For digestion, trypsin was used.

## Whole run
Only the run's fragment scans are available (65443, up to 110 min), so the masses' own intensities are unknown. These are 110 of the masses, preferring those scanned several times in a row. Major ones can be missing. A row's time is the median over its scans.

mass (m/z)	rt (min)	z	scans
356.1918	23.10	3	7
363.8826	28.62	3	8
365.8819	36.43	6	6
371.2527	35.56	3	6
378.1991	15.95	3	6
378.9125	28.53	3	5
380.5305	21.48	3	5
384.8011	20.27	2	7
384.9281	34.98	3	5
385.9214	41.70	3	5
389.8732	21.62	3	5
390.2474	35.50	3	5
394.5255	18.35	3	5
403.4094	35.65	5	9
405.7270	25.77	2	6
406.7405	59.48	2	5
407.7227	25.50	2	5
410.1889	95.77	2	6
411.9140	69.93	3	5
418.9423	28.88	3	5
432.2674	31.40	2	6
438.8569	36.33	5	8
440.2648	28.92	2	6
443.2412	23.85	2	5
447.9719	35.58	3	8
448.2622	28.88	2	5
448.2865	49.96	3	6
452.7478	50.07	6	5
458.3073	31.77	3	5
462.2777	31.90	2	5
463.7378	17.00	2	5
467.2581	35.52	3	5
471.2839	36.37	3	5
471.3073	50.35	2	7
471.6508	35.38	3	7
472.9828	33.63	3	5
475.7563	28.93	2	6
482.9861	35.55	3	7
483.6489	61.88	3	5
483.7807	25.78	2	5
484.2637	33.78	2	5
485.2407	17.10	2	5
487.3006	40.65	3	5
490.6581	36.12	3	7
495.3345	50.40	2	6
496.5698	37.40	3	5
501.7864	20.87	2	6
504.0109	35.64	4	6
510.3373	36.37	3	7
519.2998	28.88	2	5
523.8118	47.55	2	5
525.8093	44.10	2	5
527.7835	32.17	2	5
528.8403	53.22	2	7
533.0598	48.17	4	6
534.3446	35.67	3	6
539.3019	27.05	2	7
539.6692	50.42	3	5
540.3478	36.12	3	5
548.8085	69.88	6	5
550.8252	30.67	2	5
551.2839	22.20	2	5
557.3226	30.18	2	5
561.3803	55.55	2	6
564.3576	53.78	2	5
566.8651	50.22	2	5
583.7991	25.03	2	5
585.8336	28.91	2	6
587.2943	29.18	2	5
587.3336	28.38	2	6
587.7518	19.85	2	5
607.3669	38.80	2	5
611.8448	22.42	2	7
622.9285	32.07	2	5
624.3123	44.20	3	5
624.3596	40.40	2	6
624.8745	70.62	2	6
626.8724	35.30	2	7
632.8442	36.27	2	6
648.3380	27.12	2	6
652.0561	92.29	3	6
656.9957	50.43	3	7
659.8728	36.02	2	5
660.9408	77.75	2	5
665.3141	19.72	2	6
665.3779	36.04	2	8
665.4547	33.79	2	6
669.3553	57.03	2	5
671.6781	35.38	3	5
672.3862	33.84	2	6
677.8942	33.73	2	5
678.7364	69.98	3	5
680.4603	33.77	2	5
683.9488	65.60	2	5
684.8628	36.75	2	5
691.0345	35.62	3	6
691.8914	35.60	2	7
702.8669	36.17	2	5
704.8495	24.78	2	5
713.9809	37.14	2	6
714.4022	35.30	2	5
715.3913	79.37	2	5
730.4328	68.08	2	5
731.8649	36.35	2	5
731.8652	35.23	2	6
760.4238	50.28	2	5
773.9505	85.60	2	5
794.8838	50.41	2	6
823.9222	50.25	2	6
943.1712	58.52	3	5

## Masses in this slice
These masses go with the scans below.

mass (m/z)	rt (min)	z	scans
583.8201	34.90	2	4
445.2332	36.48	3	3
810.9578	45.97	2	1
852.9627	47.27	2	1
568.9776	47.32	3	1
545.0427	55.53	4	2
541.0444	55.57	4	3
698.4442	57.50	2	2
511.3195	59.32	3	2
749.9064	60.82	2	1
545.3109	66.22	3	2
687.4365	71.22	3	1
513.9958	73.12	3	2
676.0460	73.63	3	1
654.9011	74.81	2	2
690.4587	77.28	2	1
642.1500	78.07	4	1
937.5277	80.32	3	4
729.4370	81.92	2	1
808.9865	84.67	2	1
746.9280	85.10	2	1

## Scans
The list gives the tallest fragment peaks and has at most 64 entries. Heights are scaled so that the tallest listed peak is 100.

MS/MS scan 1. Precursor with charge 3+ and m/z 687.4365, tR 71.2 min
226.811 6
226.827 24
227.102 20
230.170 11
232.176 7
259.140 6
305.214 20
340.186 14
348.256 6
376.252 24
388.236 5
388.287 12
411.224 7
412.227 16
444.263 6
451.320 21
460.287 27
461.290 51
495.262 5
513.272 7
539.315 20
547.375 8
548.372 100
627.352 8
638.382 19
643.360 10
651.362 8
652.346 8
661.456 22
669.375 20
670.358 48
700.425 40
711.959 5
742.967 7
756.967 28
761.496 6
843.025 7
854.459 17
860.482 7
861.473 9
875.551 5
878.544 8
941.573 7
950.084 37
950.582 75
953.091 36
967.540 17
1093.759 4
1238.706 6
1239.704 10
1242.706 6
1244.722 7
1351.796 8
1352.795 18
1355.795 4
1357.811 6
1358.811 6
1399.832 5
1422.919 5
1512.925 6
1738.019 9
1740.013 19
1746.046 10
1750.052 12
Assignment: [+304.2071]-AYVSELK[+304.2071]LPK[+304.2071]
How sure: 99%
Other candidates: none in contention
Assigned peaks: 451.320: y(1) | 548.372: y(2) | 661.456: y(3) | 1093.759: y(4) | 1422.919: y(7) | 711.959: y(7) 2+ | 761.496: y(8) 2+ | 843.025: y(9) 2+ | 376.252: b(1) | 539.315: b(2) | 638.382: b(3) | 854.459: b(5) | 967.540: b(6) | 1399.832: b(7) | 700.425: b(7) 2+ | 1512.925: b(8) | 756.967: b(8) 2+ | 348.256: a(1) | 305.214: tag ion

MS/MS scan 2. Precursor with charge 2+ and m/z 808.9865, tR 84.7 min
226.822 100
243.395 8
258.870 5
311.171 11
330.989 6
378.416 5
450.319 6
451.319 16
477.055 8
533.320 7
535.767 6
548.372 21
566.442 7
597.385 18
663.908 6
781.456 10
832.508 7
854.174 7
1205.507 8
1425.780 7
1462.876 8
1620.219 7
Assignment: not identified

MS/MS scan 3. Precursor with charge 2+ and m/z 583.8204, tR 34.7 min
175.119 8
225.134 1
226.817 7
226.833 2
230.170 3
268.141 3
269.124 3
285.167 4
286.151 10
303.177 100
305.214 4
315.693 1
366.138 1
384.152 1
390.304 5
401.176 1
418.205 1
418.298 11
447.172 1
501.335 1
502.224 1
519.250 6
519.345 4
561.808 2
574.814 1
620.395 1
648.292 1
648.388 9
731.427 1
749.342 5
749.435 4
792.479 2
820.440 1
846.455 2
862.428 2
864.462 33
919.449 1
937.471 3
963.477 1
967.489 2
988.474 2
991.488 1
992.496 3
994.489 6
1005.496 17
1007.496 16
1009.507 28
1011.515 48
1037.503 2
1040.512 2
Assignment: [+304.2071]-LTETDQR
How sure: 99%
Other candidates: none in contention
Assigned peaks: 175.119: y(1) | 303.177: y(2) | 418.205: y(3) | 519.250: y(4) | 648.292: y(5) | 749.342: y(6) | 418.298: b(1) | 519.345: b(2) | 648.388: b(3) | 749.435: b(4) | 864.462: b(5) | 285.167: y(2)-H2O | 286.151: y(2)-NH3 | 401.176: y(3)-NH3 | 502.224: y(4)-NH3 | 501.335: b(2)-H2O | 731.427: b(4)-H2O | 846.455: b(5)-H2O | 390.304: a(1) | 620.395: a(3) | 574.814: precursor-H2O 2+ | 447.172: internal-TETD | 305.214: tag ion

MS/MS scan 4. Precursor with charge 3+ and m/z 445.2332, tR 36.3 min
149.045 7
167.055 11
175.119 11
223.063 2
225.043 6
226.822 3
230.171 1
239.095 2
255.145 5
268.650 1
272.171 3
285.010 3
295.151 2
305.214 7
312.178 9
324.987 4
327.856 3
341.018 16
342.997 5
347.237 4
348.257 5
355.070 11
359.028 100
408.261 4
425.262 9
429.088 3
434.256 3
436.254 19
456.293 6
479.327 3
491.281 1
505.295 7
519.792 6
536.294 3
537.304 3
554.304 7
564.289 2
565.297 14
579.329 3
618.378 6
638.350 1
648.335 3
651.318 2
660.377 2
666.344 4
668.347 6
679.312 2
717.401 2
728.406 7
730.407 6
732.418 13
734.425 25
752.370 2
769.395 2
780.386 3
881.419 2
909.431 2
Assignment: [+304.2071]-METNELHR
How sure: 99%
Other candidates: none in contention
Assigned peaks: 175.119: y(1) | 312.178: y(2) | 425.262: y(3) | 554.304: y(4) | 668.347: y(5) | 769.395: y(6) | 436.254: b(1) | 565.297: b(2) | 666.344: b(3) | 780.386: b(4) | 909.431: b(5) | 295.151: y(2)-NH3 | 536.294: y(4)-H2O | 268.650: y(4)-H2O 2+ | 651.318: y(5)-NH3 | 752.370: y(6)-NH3 | 881.419: y(7)-NH3 | 648.335: b(3)-H2O | 408.261: a(1) | 537.304: a(2) | 638.350: a(3) | 305.214: tag ion

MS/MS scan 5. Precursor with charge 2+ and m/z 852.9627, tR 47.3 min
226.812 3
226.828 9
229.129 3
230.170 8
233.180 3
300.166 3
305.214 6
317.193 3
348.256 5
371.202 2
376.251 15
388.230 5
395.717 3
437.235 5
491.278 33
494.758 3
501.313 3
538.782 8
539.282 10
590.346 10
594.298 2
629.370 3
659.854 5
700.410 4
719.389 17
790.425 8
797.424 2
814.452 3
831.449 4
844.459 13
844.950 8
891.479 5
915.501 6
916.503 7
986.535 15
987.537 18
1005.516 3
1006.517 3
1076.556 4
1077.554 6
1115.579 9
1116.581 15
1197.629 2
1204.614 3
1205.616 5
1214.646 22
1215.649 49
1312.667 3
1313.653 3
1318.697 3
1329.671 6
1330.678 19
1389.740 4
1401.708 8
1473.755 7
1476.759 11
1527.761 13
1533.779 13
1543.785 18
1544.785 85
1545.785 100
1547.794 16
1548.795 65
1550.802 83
Assignment: [+304.2071]-ADVEATNAQLAAAR
How sure: 99%
Other candidates: none in contention
Assigned peaks: 317.193: y(3) | 388.230: y(4) | 501.313: y(5) | 629.370: y(6) | 700.410: y(7) | 814.452: y(8) | 915.501: y(9) | 986.535: y(10) | 1115.579: y(11) | 1214.646: y(12) | 1329.671: y(13) | 376.251: b(1) | 491.278: b(2) | 590.346: b(3) | 719.389: b(4) | 790.425: b(5) | 891.479: b(6) | 1005.516: b(7) | 1076.556: b(8) | 1204.614: b(9) | 229.129: y(2)-NH3 | 300.166: y(3)-NH3 | 371.202: y(4)-NH3 | 797.424: y(8)-NH3 | 1197.629: y(12)-NH3 | 348.256: a(1) | 305.214: tag ion | 916.503: y(9) isotope | 987.537: y(10) isotope | 1006.517: b(7) isotope

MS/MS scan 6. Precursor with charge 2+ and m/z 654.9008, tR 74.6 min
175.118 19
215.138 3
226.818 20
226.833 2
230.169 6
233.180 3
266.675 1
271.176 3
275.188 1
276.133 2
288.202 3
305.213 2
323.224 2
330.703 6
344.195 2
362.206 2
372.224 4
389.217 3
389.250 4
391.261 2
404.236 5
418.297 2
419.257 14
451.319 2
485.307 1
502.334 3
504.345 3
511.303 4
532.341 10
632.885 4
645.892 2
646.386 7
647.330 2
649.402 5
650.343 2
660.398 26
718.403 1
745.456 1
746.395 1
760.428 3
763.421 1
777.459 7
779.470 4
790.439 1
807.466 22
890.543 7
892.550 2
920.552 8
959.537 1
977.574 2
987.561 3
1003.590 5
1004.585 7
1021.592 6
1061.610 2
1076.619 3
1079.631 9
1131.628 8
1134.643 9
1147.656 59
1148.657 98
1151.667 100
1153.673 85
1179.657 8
Assignment: [+304.2071]-NIQFITLR
How sure: 99%
Other candidates: none in contention
Assigned peaks: 175.118: y(1) | 288.202: y(2) | 389.250: y(3) | 502.334: y(4) | 649.402: y(5) | 777.459: y(6) | 890.543: y(7) | 419.257: b(1) | 532.341: b(2) | 660.398: b(3) | 807.466: b(4) | 920.552: b(5) | 1021.592: b(6) | 271.176: y(2)-NH3 | 372.224: y(3)-NH3 | 485.307: y(4)-NH3 | 760.428: y(6)-NH3 | 790.439: b(4)-NH3 | 1003.590: b(6)-H2O | 391.261: a(1) | 504.345: a(2) | 779.470: a(4) | 892.550: a(5) | 645.892: precursor-H2O 2+ | 646.386: precursor-NH3 2+ | 344.195: internal-FIT-H2O | 362.206: internal-FIT | 389.217: internal-IQF | 305.213: tag ion

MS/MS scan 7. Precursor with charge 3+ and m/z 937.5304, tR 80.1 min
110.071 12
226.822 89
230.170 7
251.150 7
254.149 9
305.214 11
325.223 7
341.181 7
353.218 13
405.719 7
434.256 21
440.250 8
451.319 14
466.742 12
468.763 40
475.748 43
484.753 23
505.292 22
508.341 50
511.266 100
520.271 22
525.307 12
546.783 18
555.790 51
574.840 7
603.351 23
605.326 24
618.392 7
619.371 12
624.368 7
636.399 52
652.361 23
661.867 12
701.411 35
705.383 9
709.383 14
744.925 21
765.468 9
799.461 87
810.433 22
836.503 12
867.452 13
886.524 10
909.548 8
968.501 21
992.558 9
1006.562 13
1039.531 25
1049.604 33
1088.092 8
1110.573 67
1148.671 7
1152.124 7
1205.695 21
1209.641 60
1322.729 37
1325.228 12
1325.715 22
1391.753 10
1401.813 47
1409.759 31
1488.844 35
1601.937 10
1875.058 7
Assignment: [+304.2071]-EAFGTGTAAVISPVGVLHYQGK[+304.2071]
How sure: 99%
Other candidates: none in contention
Assigned peaks: 451.319: y(1) | 508.341: y(2) | 636.399: y(3) | 799.461: y(4) | 468.763: y(5) 2+ | 1049.604: y(6) | 525.307: y(6) 2+ | 1148.671: y(7) | 574.840: y(7) 2+ | 1205.695: y(8) | 603.351: y(8) 2+ | 1401.813: y(10) | 701.411: y(10) 2+ | 1488.844: y(11) | 744.925: y(11) 2+ | 1601.937: y(12) | 886.524: y(14) 2+ | 434.256: b(1) | 505.292: b(2) | 652.361: b(3) | 709.383: b(4) | 810.433: b(5) | 867.452: b(6) | 968.501: b(7) | 1039.531: b(8) | 1110.573: b(9) | 1209.641: b(10) | 1322.729: b(11) | 1409.759: b(12) | 1875.058: b(17) | 1006.562: b(18) 2+ | 1088.092: b(19) 2+ | 1152.124: b(20) 2+ | 618.392: y(3)-H2O | 619.371: y(3)-NH3 | 992.558: y(17)-NH3 2+ | 1391.753: b(12)-H2O | 624.368: a(3) | 251.150: internal-LH | 254.149: internal-PVG | 341.181: internal-SPVG | 353.218: internal-PVGV | 110.071: imm. H | 305.214: tag ion

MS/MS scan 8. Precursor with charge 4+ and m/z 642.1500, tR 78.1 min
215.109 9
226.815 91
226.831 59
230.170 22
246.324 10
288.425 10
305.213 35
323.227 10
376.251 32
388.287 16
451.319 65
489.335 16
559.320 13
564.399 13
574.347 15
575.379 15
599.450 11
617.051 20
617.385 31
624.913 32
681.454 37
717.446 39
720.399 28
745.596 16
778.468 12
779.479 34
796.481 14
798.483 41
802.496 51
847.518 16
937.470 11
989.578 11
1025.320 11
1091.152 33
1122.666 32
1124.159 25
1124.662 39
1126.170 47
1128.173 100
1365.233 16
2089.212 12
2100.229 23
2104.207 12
Assignment: [+304.2071]-ALLDK[+304.2071]VLPREEELK[+304.2071]
How sure: 99%
Other candidates: none in contention
Assigned peaks: 451.319: y(1) | 564.399: y(2) | 617.051: y(10) 3+ | 376.251: b(1) | 489.335: b(2) | 717.446: b(4) | 575.379: b(5) 2+ | 624.913: b(6) 2+ | 681.454: b(7) 2+ | 305.213: tag ion | 617.385: y(10) 3+ isotope

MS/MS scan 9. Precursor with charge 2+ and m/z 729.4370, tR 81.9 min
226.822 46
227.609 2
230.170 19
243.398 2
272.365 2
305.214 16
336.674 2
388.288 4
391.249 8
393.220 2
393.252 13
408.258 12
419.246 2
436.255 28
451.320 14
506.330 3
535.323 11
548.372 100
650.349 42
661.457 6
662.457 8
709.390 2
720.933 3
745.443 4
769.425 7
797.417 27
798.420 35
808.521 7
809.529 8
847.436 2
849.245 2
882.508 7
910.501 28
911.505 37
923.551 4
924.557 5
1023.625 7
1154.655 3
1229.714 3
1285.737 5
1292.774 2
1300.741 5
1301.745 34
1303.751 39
Assignment: [+304.2071]-MVDFLPK[+304.2071]
How sure: 99%
Other candidates: none in contention
Assigned peaks: 451.320: y(1) | 548.372: y(2) | 661.457: y(3) | 808.521: y(4) | 923.551: y(5) | 436.255: b(1) | 535.323: b(2) | 650.349: b(3) | 797.417: b(4) | 910.501: b(5) | 408.258: a(1) | 769.425: a(4) | 882.508: a(5) | 305.214: tag ion

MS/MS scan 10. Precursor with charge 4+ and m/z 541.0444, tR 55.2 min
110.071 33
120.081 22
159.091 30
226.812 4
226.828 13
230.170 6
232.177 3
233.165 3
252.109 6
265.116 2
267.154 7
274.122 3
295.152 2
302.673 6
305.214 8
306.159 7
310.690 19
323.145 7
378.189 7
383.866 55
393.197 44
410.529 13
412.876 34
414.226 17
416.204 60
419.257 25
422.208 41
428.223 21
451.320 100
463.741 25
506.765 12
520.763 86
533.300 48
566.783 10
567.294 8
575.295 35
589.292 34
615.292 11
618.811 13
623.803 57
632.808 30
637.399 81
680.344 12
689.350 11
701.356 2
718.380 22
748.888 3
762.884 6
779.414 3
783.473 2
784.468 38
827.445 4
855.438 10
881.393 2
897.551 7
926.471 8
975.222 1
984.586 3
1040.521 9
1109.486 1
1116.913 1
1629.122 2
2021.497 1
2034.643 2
Assignment: [+304.2071]-NNAGGHANHSLFWK[+304.2071]
How sure: 99%
Other candidates: none in contention
Assigned peaks: 451.320: y(1) | 637.399: y(2) | 784.468: y(3) | 897.551: y(4) | 984.586: y(5) | 779.414: y(11) 2+ | 419.257: b(1) | 533.300: b(2) | 718.380: b(5) | 855.438: b(6) | 428.223: b(6) 2+ | 926.471: b(7) | 463.741: b(7) 2+ | 1040.521: b(8) | 520.763: b(8) 2+ | 589.292: b(9) 2+ | 393.197: b(9) 3+ | 632.808: b(10) 2+ | 422.208: b(10) 3+ | 689.350: b(11) 2+ | 762.884: b(12) 2+ | 310.690: y(2)-NH3 2+ | 701.356: b(5)-NH3 | 623.803: b(10)-H2O 2+ | 680.344: b(11)-H2O 2+ | 827.445: a(6) | 252.109: internal-NH | 323.145: internal-HAN | 110.071: imm. H | 120.081: imm. F | 159.091: imm. W | 305.214: tag ion

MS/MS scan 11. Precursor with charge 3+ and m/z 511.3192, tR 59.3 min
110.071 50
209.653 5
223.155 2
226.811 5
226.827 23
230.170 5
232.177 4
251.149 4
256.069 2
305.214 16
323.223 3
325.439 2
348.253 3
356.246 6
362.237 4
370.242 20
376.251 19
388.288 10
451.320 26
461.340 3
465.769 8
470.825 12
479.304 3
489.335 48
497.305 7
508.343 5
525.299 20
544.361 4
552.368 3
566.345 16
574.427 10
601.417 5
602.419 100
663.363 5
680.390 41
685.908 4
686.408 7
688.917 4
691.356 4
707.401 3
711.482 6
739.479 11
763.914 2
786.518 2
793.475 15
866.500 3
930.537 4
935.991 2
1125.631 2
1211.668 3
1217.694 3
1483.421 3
Assignment: [+304.2071]-ALLHINDK[+304.2071]
How sure: 99%
Other candidates: none in contention
Assigned peaks: 451.320: y(1) | 566.345: y(2) | 680.390: y(3) | 793.475: y(4) | 930.537: y(5) | 465.769: y(5) 2+ | 376.251: b(1) | 489.335: b(2) | 602.419: b(3) | 739.479: b(4) | 370.242: b(4) 2+ | 663.363: y(3)-NH3 | 348.253: a(1) | 461.340: a(2) | 574.427: a(3) | 711.482: a(4) | 223.155: internal-LH-CO | 251.149: internal-LH | 110.071: imm. H | 305.214: tag ion

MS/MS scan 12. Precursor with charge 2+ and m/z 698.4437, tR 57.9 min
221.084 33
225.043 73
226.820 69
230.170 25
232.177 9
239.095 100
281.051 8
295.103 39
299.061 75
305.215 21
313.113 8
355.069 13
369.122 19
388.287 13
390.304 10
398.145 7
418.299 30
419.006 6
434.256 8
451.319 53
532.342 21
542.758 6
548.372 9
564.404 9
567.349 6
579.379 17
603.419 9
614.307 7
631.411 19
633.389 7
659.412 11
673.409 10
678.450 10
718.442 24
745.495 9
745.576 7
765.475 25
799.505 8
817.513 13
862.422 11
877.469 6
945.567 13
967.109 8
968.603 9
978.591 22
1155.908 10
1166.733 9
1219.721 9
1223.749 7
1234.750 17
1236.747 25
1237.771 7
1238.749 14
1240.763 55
Assignment: [+304.2071]-LNVSVQK[+304.2071]
How sure: 99%
Other candidates: none in contention
Assigned peaks: 451.319: y(1) | 579.379: y(2) | 678.450: y(3) | 765.475: y(4) | 978.591: y(6) | 418.299: b(1) | 532.342: b(2) | 631.411: b(3) | 718.442: b(4) | 817.513: b(5) | 945.567: b(6) | 799.505: b(5)-H2O | 390.304: a(1) | 603.419: a(3) | 305.215: tag ion

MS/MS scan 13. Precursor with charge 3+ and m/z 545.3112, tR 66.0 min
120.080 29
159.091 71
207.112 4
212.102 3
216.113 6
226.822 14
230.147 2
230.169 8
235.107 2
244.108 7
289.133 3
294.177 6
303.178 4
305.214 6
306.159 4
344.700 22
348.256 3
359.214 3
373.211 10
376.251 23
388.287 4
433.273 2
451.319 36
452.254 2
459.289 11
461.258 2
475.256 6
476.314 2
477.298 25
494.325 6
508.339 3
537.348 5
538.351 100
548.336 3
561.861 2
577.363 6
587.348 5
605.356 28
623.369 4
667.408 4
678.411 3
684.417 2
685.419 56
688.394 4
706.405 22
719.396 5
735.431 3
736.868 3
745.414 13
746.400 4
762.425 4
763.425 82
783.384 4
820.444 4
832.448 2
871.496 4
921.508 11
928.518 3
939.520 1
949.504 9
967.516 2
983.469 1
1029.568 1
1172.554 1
Assignment: [+304.2071]-ATQTGWFSK[+304.2071]
How sure: 99%
Other candidates: none in contention
Assigned peaks: 451.319: y(1) | 538.351: y(2) | 685.419: y(3) | 871.496: y(4) | 928.518: y(5) | 1029.568: y(6) | 376.251: b(1) | 477.298: b(2) | 605.356: b(3) | 706.405: b(4) | 763.425: b(5) | 949.504: b(6) | 667.408: y(3)-H2O | 459.289: b(2)-H2O | 587.348: b(3)-H2O | 688.394: b(4)-H2O | 745.414: b(5)-H2O | 746.400: b(5)-NH3 | 348.256: a(1) | 577.363: a(3) | 678.411: a(4) | 735.431: a(5) | 921.508: a(6) | 207.112: internal-FS-CO | 216.113: internal-GW-CO | 235.107: internal-FS | 244.108: internal-GW | 120.080: imm. F | 159.091: imm. W | 305.214: tag ion

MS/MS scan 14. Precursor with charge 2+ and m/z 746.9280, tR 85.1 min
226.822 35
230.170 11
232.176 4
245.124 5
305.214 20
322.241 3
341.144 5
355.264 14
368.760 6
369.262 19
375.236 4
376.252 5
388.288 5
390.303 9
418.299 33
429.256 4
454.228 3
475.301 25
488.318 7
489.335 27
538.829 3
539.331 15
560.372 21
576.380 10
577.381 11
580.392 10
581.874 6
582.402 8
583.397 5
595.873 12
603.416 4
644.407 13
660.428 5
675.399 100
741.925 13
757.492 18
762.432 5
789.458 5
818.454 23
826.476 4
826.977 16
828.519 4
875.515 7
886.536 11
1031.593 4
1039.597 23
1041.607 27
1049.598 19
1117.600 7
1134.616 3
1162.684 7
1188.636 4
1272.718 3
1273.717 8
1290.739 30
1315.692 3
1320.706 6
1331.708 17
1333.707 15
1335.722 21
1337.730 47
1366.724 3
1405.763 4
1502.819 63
Assignment: [+304.2071]-ALADSLMQLAR
How sure: 99%
Other candidates: none in contention
Assigned peaks: 818.454: y(7) | 1117.600: y(10) | 376.252: b(1) | 489.335: b(2) | 560.372: b(3) | 675.399: b(4) | 762.432: b(5) | 875.515: b(6) | 1134.616: b(8) | 305.214: tag ion

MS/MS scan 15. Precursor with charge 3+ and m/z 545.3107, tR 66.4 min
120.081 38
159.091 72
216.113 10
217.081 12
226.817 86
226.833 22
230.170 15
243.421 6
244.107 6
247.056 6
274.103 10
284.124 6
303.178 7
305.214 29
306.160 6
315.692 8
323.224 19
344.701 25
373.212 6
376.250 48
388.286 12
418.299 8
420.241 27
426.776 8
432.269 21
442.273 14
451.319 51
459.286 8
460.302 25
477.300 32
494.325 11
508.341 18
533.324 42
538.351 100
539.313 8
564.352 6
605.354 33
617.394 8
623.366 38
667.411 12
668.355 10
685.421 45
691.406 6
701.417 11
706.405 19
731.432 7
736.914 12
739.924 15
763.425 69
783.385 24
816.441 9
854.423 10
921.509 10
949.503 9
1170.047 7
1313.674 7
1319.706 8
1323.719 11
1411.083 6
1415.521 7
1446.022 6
The same precursor as scan 13 and at about the same time. Recurring here: scan 13's b(2), b(3), b(4), b(5), b(6), y(1), y(2) and y(3).
Assignment: [+304.2071]-ATQTGWFSK[+304.2071]
How sure: 99%
Other candidates: none in contention
Assigned peaks: 451.319: y(1) | 538.351: y(2) | 685.421: y(3) | 376.250: b(1) | 477.300: b(2) | 605.354: b(3) | 706.405: b(4) | 763.425: b(5) | 949.503: b(6) | 667.411: y(3)-H2O | 459.286: b(2)-H2O | 921.509: a(6) | 216.113: internal-GW-CO | 244.107: internal-GW | 120.081: imm. F | 159.091: imm. W | 305.214: tag ion

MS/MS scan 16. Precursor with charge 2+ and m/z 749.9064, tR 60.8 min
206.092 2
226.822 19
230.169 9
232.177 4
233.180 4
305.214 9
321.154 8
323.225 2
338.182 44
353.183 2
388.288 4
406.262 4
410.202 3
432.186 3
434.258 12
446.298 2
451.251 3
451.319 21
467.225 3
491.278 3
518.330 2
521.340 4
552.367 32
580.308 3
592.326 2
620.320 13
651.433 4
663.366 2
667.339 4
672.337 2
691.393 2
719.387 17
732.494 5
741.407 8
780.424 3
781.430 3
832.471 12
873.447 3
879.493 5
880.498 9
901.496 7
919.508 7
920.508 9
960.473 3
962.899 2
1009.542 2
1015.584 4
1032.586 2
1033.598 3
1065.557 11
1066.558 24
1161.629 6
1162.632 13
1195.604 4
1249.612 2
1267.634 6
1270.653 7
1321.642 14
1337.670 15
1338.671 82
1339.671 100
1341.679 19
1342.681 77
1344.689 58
Assignment: [+304.2071]-EGEVISIEYR
How sure: 99%
Other candidates: none in contention
Assigned peaks: 338.182: y(2) | 467.225: y(3) | 580.308: y(4) | 667.339: y(5) | 780.424: y(6) | 879.493: y(7) | 1065.557: y(9) | 434.258: b(1) | 491.278: b(2) | 620.320: b(3) | 719.387: b(4) | 832.471: b(5) | 919.508: b(6) | 1032.586: b(7) | 1161.629: b(8) | 321.154: y(2)-NH3 | 901.496: b(6)-H2O | 406.262: a(1) | 592.326: a(3) | 691.393: a(4) | 305.214: tag ion

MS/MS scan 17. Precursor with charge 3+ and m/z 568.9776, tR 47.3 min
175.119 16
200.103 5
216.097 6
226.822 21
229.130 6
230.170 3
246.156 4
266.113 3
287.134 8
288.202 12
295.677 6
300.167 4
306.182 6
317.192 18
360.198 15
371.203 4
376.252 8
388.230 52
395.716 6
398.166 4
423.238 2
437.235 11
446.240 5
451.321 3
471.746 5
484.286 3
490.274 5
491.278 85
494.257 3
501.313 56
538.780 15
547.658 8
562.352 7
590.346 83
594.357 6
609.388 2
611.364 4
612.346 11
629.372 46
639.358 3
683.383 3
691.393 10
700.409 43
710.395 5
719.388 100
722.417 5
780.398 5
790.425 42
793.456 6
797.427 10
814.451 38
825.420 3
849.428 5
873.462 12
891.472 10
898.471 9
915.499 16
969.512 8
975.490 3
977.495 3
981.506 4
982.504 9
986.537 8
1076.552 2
The same neutral mass as scan 5, at another charge and at about the same time. Shared peaks include scan 5's y(3), y(4), y(5), y(6), y(7), y(8), y(9) and y(10).
Assignment: [+304.2071]-ADVEATNAQLAAAR
How sure: 99%
Other candidates: none in contention
Assigned peaks: 175.119: y(1) | 246.156: y(2) | 317.192: y(3) | 388.230: y(4) | 501.313: y(5) | 629.372: y(6) | 700.409: y(7) | 814.451: y(8) | 915.499: y(9) | 986.537: y(10) | 376.252: b(1) | 491.278: b(2) | 590.346: b(3) | 719.388: b(4) | 790.425: b(5) | 891.472: b(6) | 1076.552: b(8) | 229.130: y(2)-NH3 | 300.167: y(3)-NH3 | 371.203: y(4)-NH3 | 484.286: y(5)-NH3 | 612.346: y(6)-NH3 | 683.383: y(7)-NH3 | 797.427: y(8)-NH3 | 898.471: y(9)-NH3 | 969.512: y(10)-NH3 | 873.462: b(6)-H2O | 562.352: a(3) | 691.393: a(4) | 200.103: internal-AQ | 216.097: internal-TN | 287.134: internal-ATN

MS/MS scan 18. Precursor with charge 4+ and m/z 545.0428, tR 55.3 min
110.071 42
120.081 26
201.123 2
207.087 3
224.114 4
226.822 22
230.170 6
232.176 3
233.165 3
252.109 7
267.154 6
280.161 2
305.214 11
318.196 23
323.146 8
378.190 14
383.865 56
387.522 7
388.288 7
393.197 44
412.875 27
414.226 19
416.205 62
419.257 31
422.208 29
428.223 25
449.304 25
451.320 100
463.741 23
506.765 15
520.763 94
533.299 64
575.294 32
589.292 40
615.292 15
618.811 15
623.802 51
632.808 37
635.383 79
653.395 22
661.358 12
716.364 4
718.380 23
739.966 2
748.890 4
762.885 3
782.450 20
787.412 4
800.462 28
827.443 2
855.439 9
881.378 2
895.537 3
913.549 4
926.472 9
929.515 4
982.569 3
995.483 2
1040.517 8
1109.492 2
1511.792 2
Compared with scan 10, this peptide measures about 15.99 Da heavier. Recurring here: that scan's b(8), b(8) 2+, b(9) 2+, b(9) 3+, b(10) 2+, b(10) 3+, b(12) 2+ and y(1). Shifted by that mass, divided by the ion's charge: that scan's y(2) to 653.395, y(3) to 800.462, y(4) to 913.549, y(11) 2+ to 787.412.
Assignment: [+304.2071]-NNAGGHANHSLFW[+15.9949]K[+304.2071]
How sure: 90%
Other candidates: none in contention
Assigned peaks: 451.320: y(1) | 653.395: y(2) | 800.462: y(3) | 913.549: y(4) | 787.412: y(11) 2+ | 419.257: b(1) | 533.299: b(2) | 661.358: b(4) | 718.380: b(5) | 855.439: b(6) | 428.223: b(6) 2+ | 926.472: b(7) | 463.741: b(7) 2+ | 1040.517: b(8) | 520.763: b(8) 2+ | 589.292: b(9) 2+ | 393.197: b(9) 3+ | 632.808: b(10) 2+ | 422.208: b(10) 3+ | 762.885: b(12) 2+ | 635.383: y(2)-H2O | 782.450: y(3)-H2O | 895.537: y(4)-H2O | 982.569: y(5)-H2O | 623.802: b(10)-H2O 2+ | 827.443: a(6) | 201.123: internal-SL | 224.114: internal-NH-CO | 252.109: internal-NH | 323.146: internal-HAN | 110.071: imm. H | 120.081: imm. F | 305.214: tag ion

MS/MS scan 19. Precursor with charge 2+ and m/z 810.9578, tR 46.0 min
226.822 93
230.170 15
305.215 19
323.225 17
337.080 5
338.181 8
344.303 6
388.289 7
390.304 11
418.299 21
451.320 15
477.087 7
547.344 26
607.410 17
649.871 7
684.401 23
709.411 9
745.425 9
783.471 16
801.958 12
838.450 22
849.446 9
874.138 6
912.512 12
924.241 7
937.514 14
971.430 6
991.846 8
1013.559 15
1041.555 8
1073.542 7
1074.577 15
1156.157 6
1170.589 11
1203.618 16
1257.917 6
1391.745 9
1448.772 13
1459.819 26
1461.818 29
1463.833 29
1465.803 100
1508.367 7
Assignment: [+304.2071]-LEHVEEEK[+304.2071]
How sure: 99%
Other candidates: none in contention
Assigned peaks: 451.320: y(1) | 709.411: y(3) | 838.450: y(4) | 937.514: y(5) | 1074.577: y(6) | 1203.618: y(7) | 418.299: b(1) | 547.344: b(2) | 684.401: b(3) | 783.471: b(4) | 912.512: b(5) | 1041.555: b(6) | 1170.589: b(7) | 390.304: a(1) | 1013.559: a(6) | 801.958: precursor-H2O 2+ | 305.215: tag ion

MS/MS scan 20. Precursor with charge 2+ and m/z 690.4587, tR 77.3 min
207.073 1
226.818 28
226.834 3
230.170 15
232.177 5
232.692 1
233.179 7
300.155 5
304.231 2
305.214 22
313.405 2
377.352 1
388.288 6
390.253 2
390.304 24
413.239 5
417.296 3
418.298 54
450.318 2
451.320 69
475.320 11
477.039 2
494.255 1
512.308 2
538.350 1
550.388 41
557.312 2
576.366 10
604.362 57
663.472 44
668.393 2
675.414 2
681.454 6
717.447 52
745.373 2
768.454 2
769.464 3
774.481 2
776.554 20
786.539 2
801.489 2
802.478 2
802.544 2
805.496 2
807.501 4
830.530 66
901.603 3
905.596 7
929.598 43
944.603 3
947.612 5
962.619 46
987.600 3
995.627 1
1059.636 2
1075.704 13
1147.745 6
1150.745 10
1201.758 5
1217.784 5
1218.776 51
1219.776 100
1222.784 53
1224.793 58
Assignment: [+304.2071]-IGEILVK[+304.2071]
How sure: 98%
Other candidates: none in contention
Assigned peaks: 451.320: y(1) | 550.388: y(2) | 663.472: y(3) | 776.554: y(4) | 905.596: y(5) | 962.619: y(6) | 418.298: b(1) | 475.320: b(2) | 604.362: b(3) | 717.447: b(4) | 830.530: b(5) | 929.598: b(6) | 944.603: y(6)-H2O | 390.304: a(1) | 576.366: a(3) | 901.603: a(6) | 681.454: precursor-H2O 2+ | 300.155: internal-GEI | 413.239: internal-GEIL | 305.214: tag ion

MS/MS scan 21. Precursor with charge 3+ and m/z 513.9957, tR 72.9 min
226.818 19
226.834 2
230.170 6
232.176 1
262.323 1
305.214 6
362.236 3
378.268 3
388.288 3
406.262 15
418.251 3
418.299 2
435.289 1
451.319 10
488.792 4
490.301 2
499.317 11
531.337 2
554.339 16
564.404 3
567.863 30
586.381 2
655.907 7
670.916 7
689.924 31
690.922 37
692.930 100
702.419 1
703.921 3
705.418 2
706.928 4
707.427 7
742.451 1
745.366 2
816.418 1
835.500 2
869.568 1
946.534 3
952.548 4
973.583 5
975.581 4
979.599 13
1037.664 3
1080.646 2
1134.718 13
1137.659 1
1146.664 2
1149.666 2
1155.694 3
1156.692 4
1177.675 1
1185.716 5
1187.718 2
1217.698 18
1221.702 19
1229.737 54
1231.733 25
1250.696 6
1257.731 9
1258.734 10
Assignment: not identified

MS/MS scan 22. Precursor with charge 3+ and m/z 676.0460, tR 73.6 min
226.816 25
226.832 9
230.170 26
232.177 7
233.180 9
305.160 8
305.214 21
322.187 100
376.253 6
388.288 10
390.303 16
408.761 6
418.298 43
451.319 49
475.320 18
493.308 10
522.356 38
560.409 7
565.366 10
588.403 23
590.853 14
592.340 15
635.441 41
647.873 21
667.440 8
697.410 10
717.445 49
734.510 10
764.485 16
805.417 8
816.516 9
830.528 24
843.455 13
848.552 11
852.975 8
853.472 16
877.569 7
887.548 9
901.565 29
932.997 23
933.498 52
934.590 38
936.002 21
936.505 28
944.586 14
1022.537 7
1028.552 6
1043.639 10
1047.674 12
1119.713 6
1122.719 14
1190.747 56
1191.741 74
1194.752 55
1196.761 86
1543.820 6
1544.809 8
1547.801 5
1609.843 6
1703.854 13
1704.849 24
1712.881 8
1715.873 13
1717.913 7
Assignment: [+304.2071]-LFYDTVK[+304.2071]GGDFR
How sure: 90%
Other candidates: none in contention
Assigned peaks: 322.187: y(2) | 592.340: y(8) 2+ | 418.298: b(1) | 565.366: b(2) | 843.455: b(4) | 852.975: b(10) 2+ | 305.160: y(2)-NH3 | 390.303: a(1) | 305.214: tag ion | 853.472: b(10) 2+ isotope
Further peaks fit a co-eluting peptide: [+304.2071]-AVLEVAGVHNVLAK[+304.2071] (3+), giving 451.319: y(1) | 475.320: b(2) | 522.356: y(2) | 588.403: b(3) | 635.441: y(3) | 717.445: b(4) | 734.510: y(4) | 816.516: b(5) | 848.552: y(5) | 887.548: b(6) | 1043.639: b(8)

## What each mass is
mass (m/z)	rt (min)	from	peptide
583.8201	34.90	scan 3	[+304.2071]-LTETDQR
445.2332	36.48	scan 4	[+304.2071]-METNELHR
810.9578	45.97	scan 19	[+304.2071]-LEHVEEEK[+304.2071]
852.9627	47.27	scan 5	[+304.2071]-ADVEATNAQLAAAR
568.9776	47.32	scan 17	[+304.2071]-ADVEATNAQLAAAR
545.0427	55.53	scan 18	[+304.2071]-NNAGGHANHSLFW[+15.9949]K[+304.2071]
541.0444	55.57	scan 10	[+304.2071]-NNAGGHANHSLFWK[+304.2071]
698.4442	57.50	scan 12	[+304.2071]-LNVSVQK[+304.2071]
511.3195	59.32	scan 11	[+304.2071]-ALLHINDK[+304.2071]
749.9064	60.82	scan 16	[+304.2071]-EGEVISIEYR
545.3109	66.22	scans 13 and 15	[+304.2071]-ATQTGWFSK[+304.2071]
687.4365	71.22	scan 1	[+304.2071]-AYVSELK[+304.2071]LPK[+304.2071]
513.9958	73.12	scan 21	not assigned
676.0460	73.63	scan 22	[+304.2071]-LFYDTVK[+304.2071]GGDFR
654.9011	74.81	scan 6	[+304.2071]-NIQFITLR
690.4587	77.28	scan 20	[+304.2071]-IGEILVK[+304.2071]
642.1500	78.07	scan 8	[+304.2071]-ALLDK[+304.2071]VLPREEELK[+304.2071]
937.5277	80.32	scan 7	[+304.2071]-EAFGTGTAAVISPVGVLHYQGK[+304.2071]
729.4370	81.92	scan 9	[+304.2071]-MVDFLPK[+304.2071]
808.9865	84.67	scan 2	not assigned
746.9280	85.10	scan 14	[+304.2071]-ALADSLMQLAR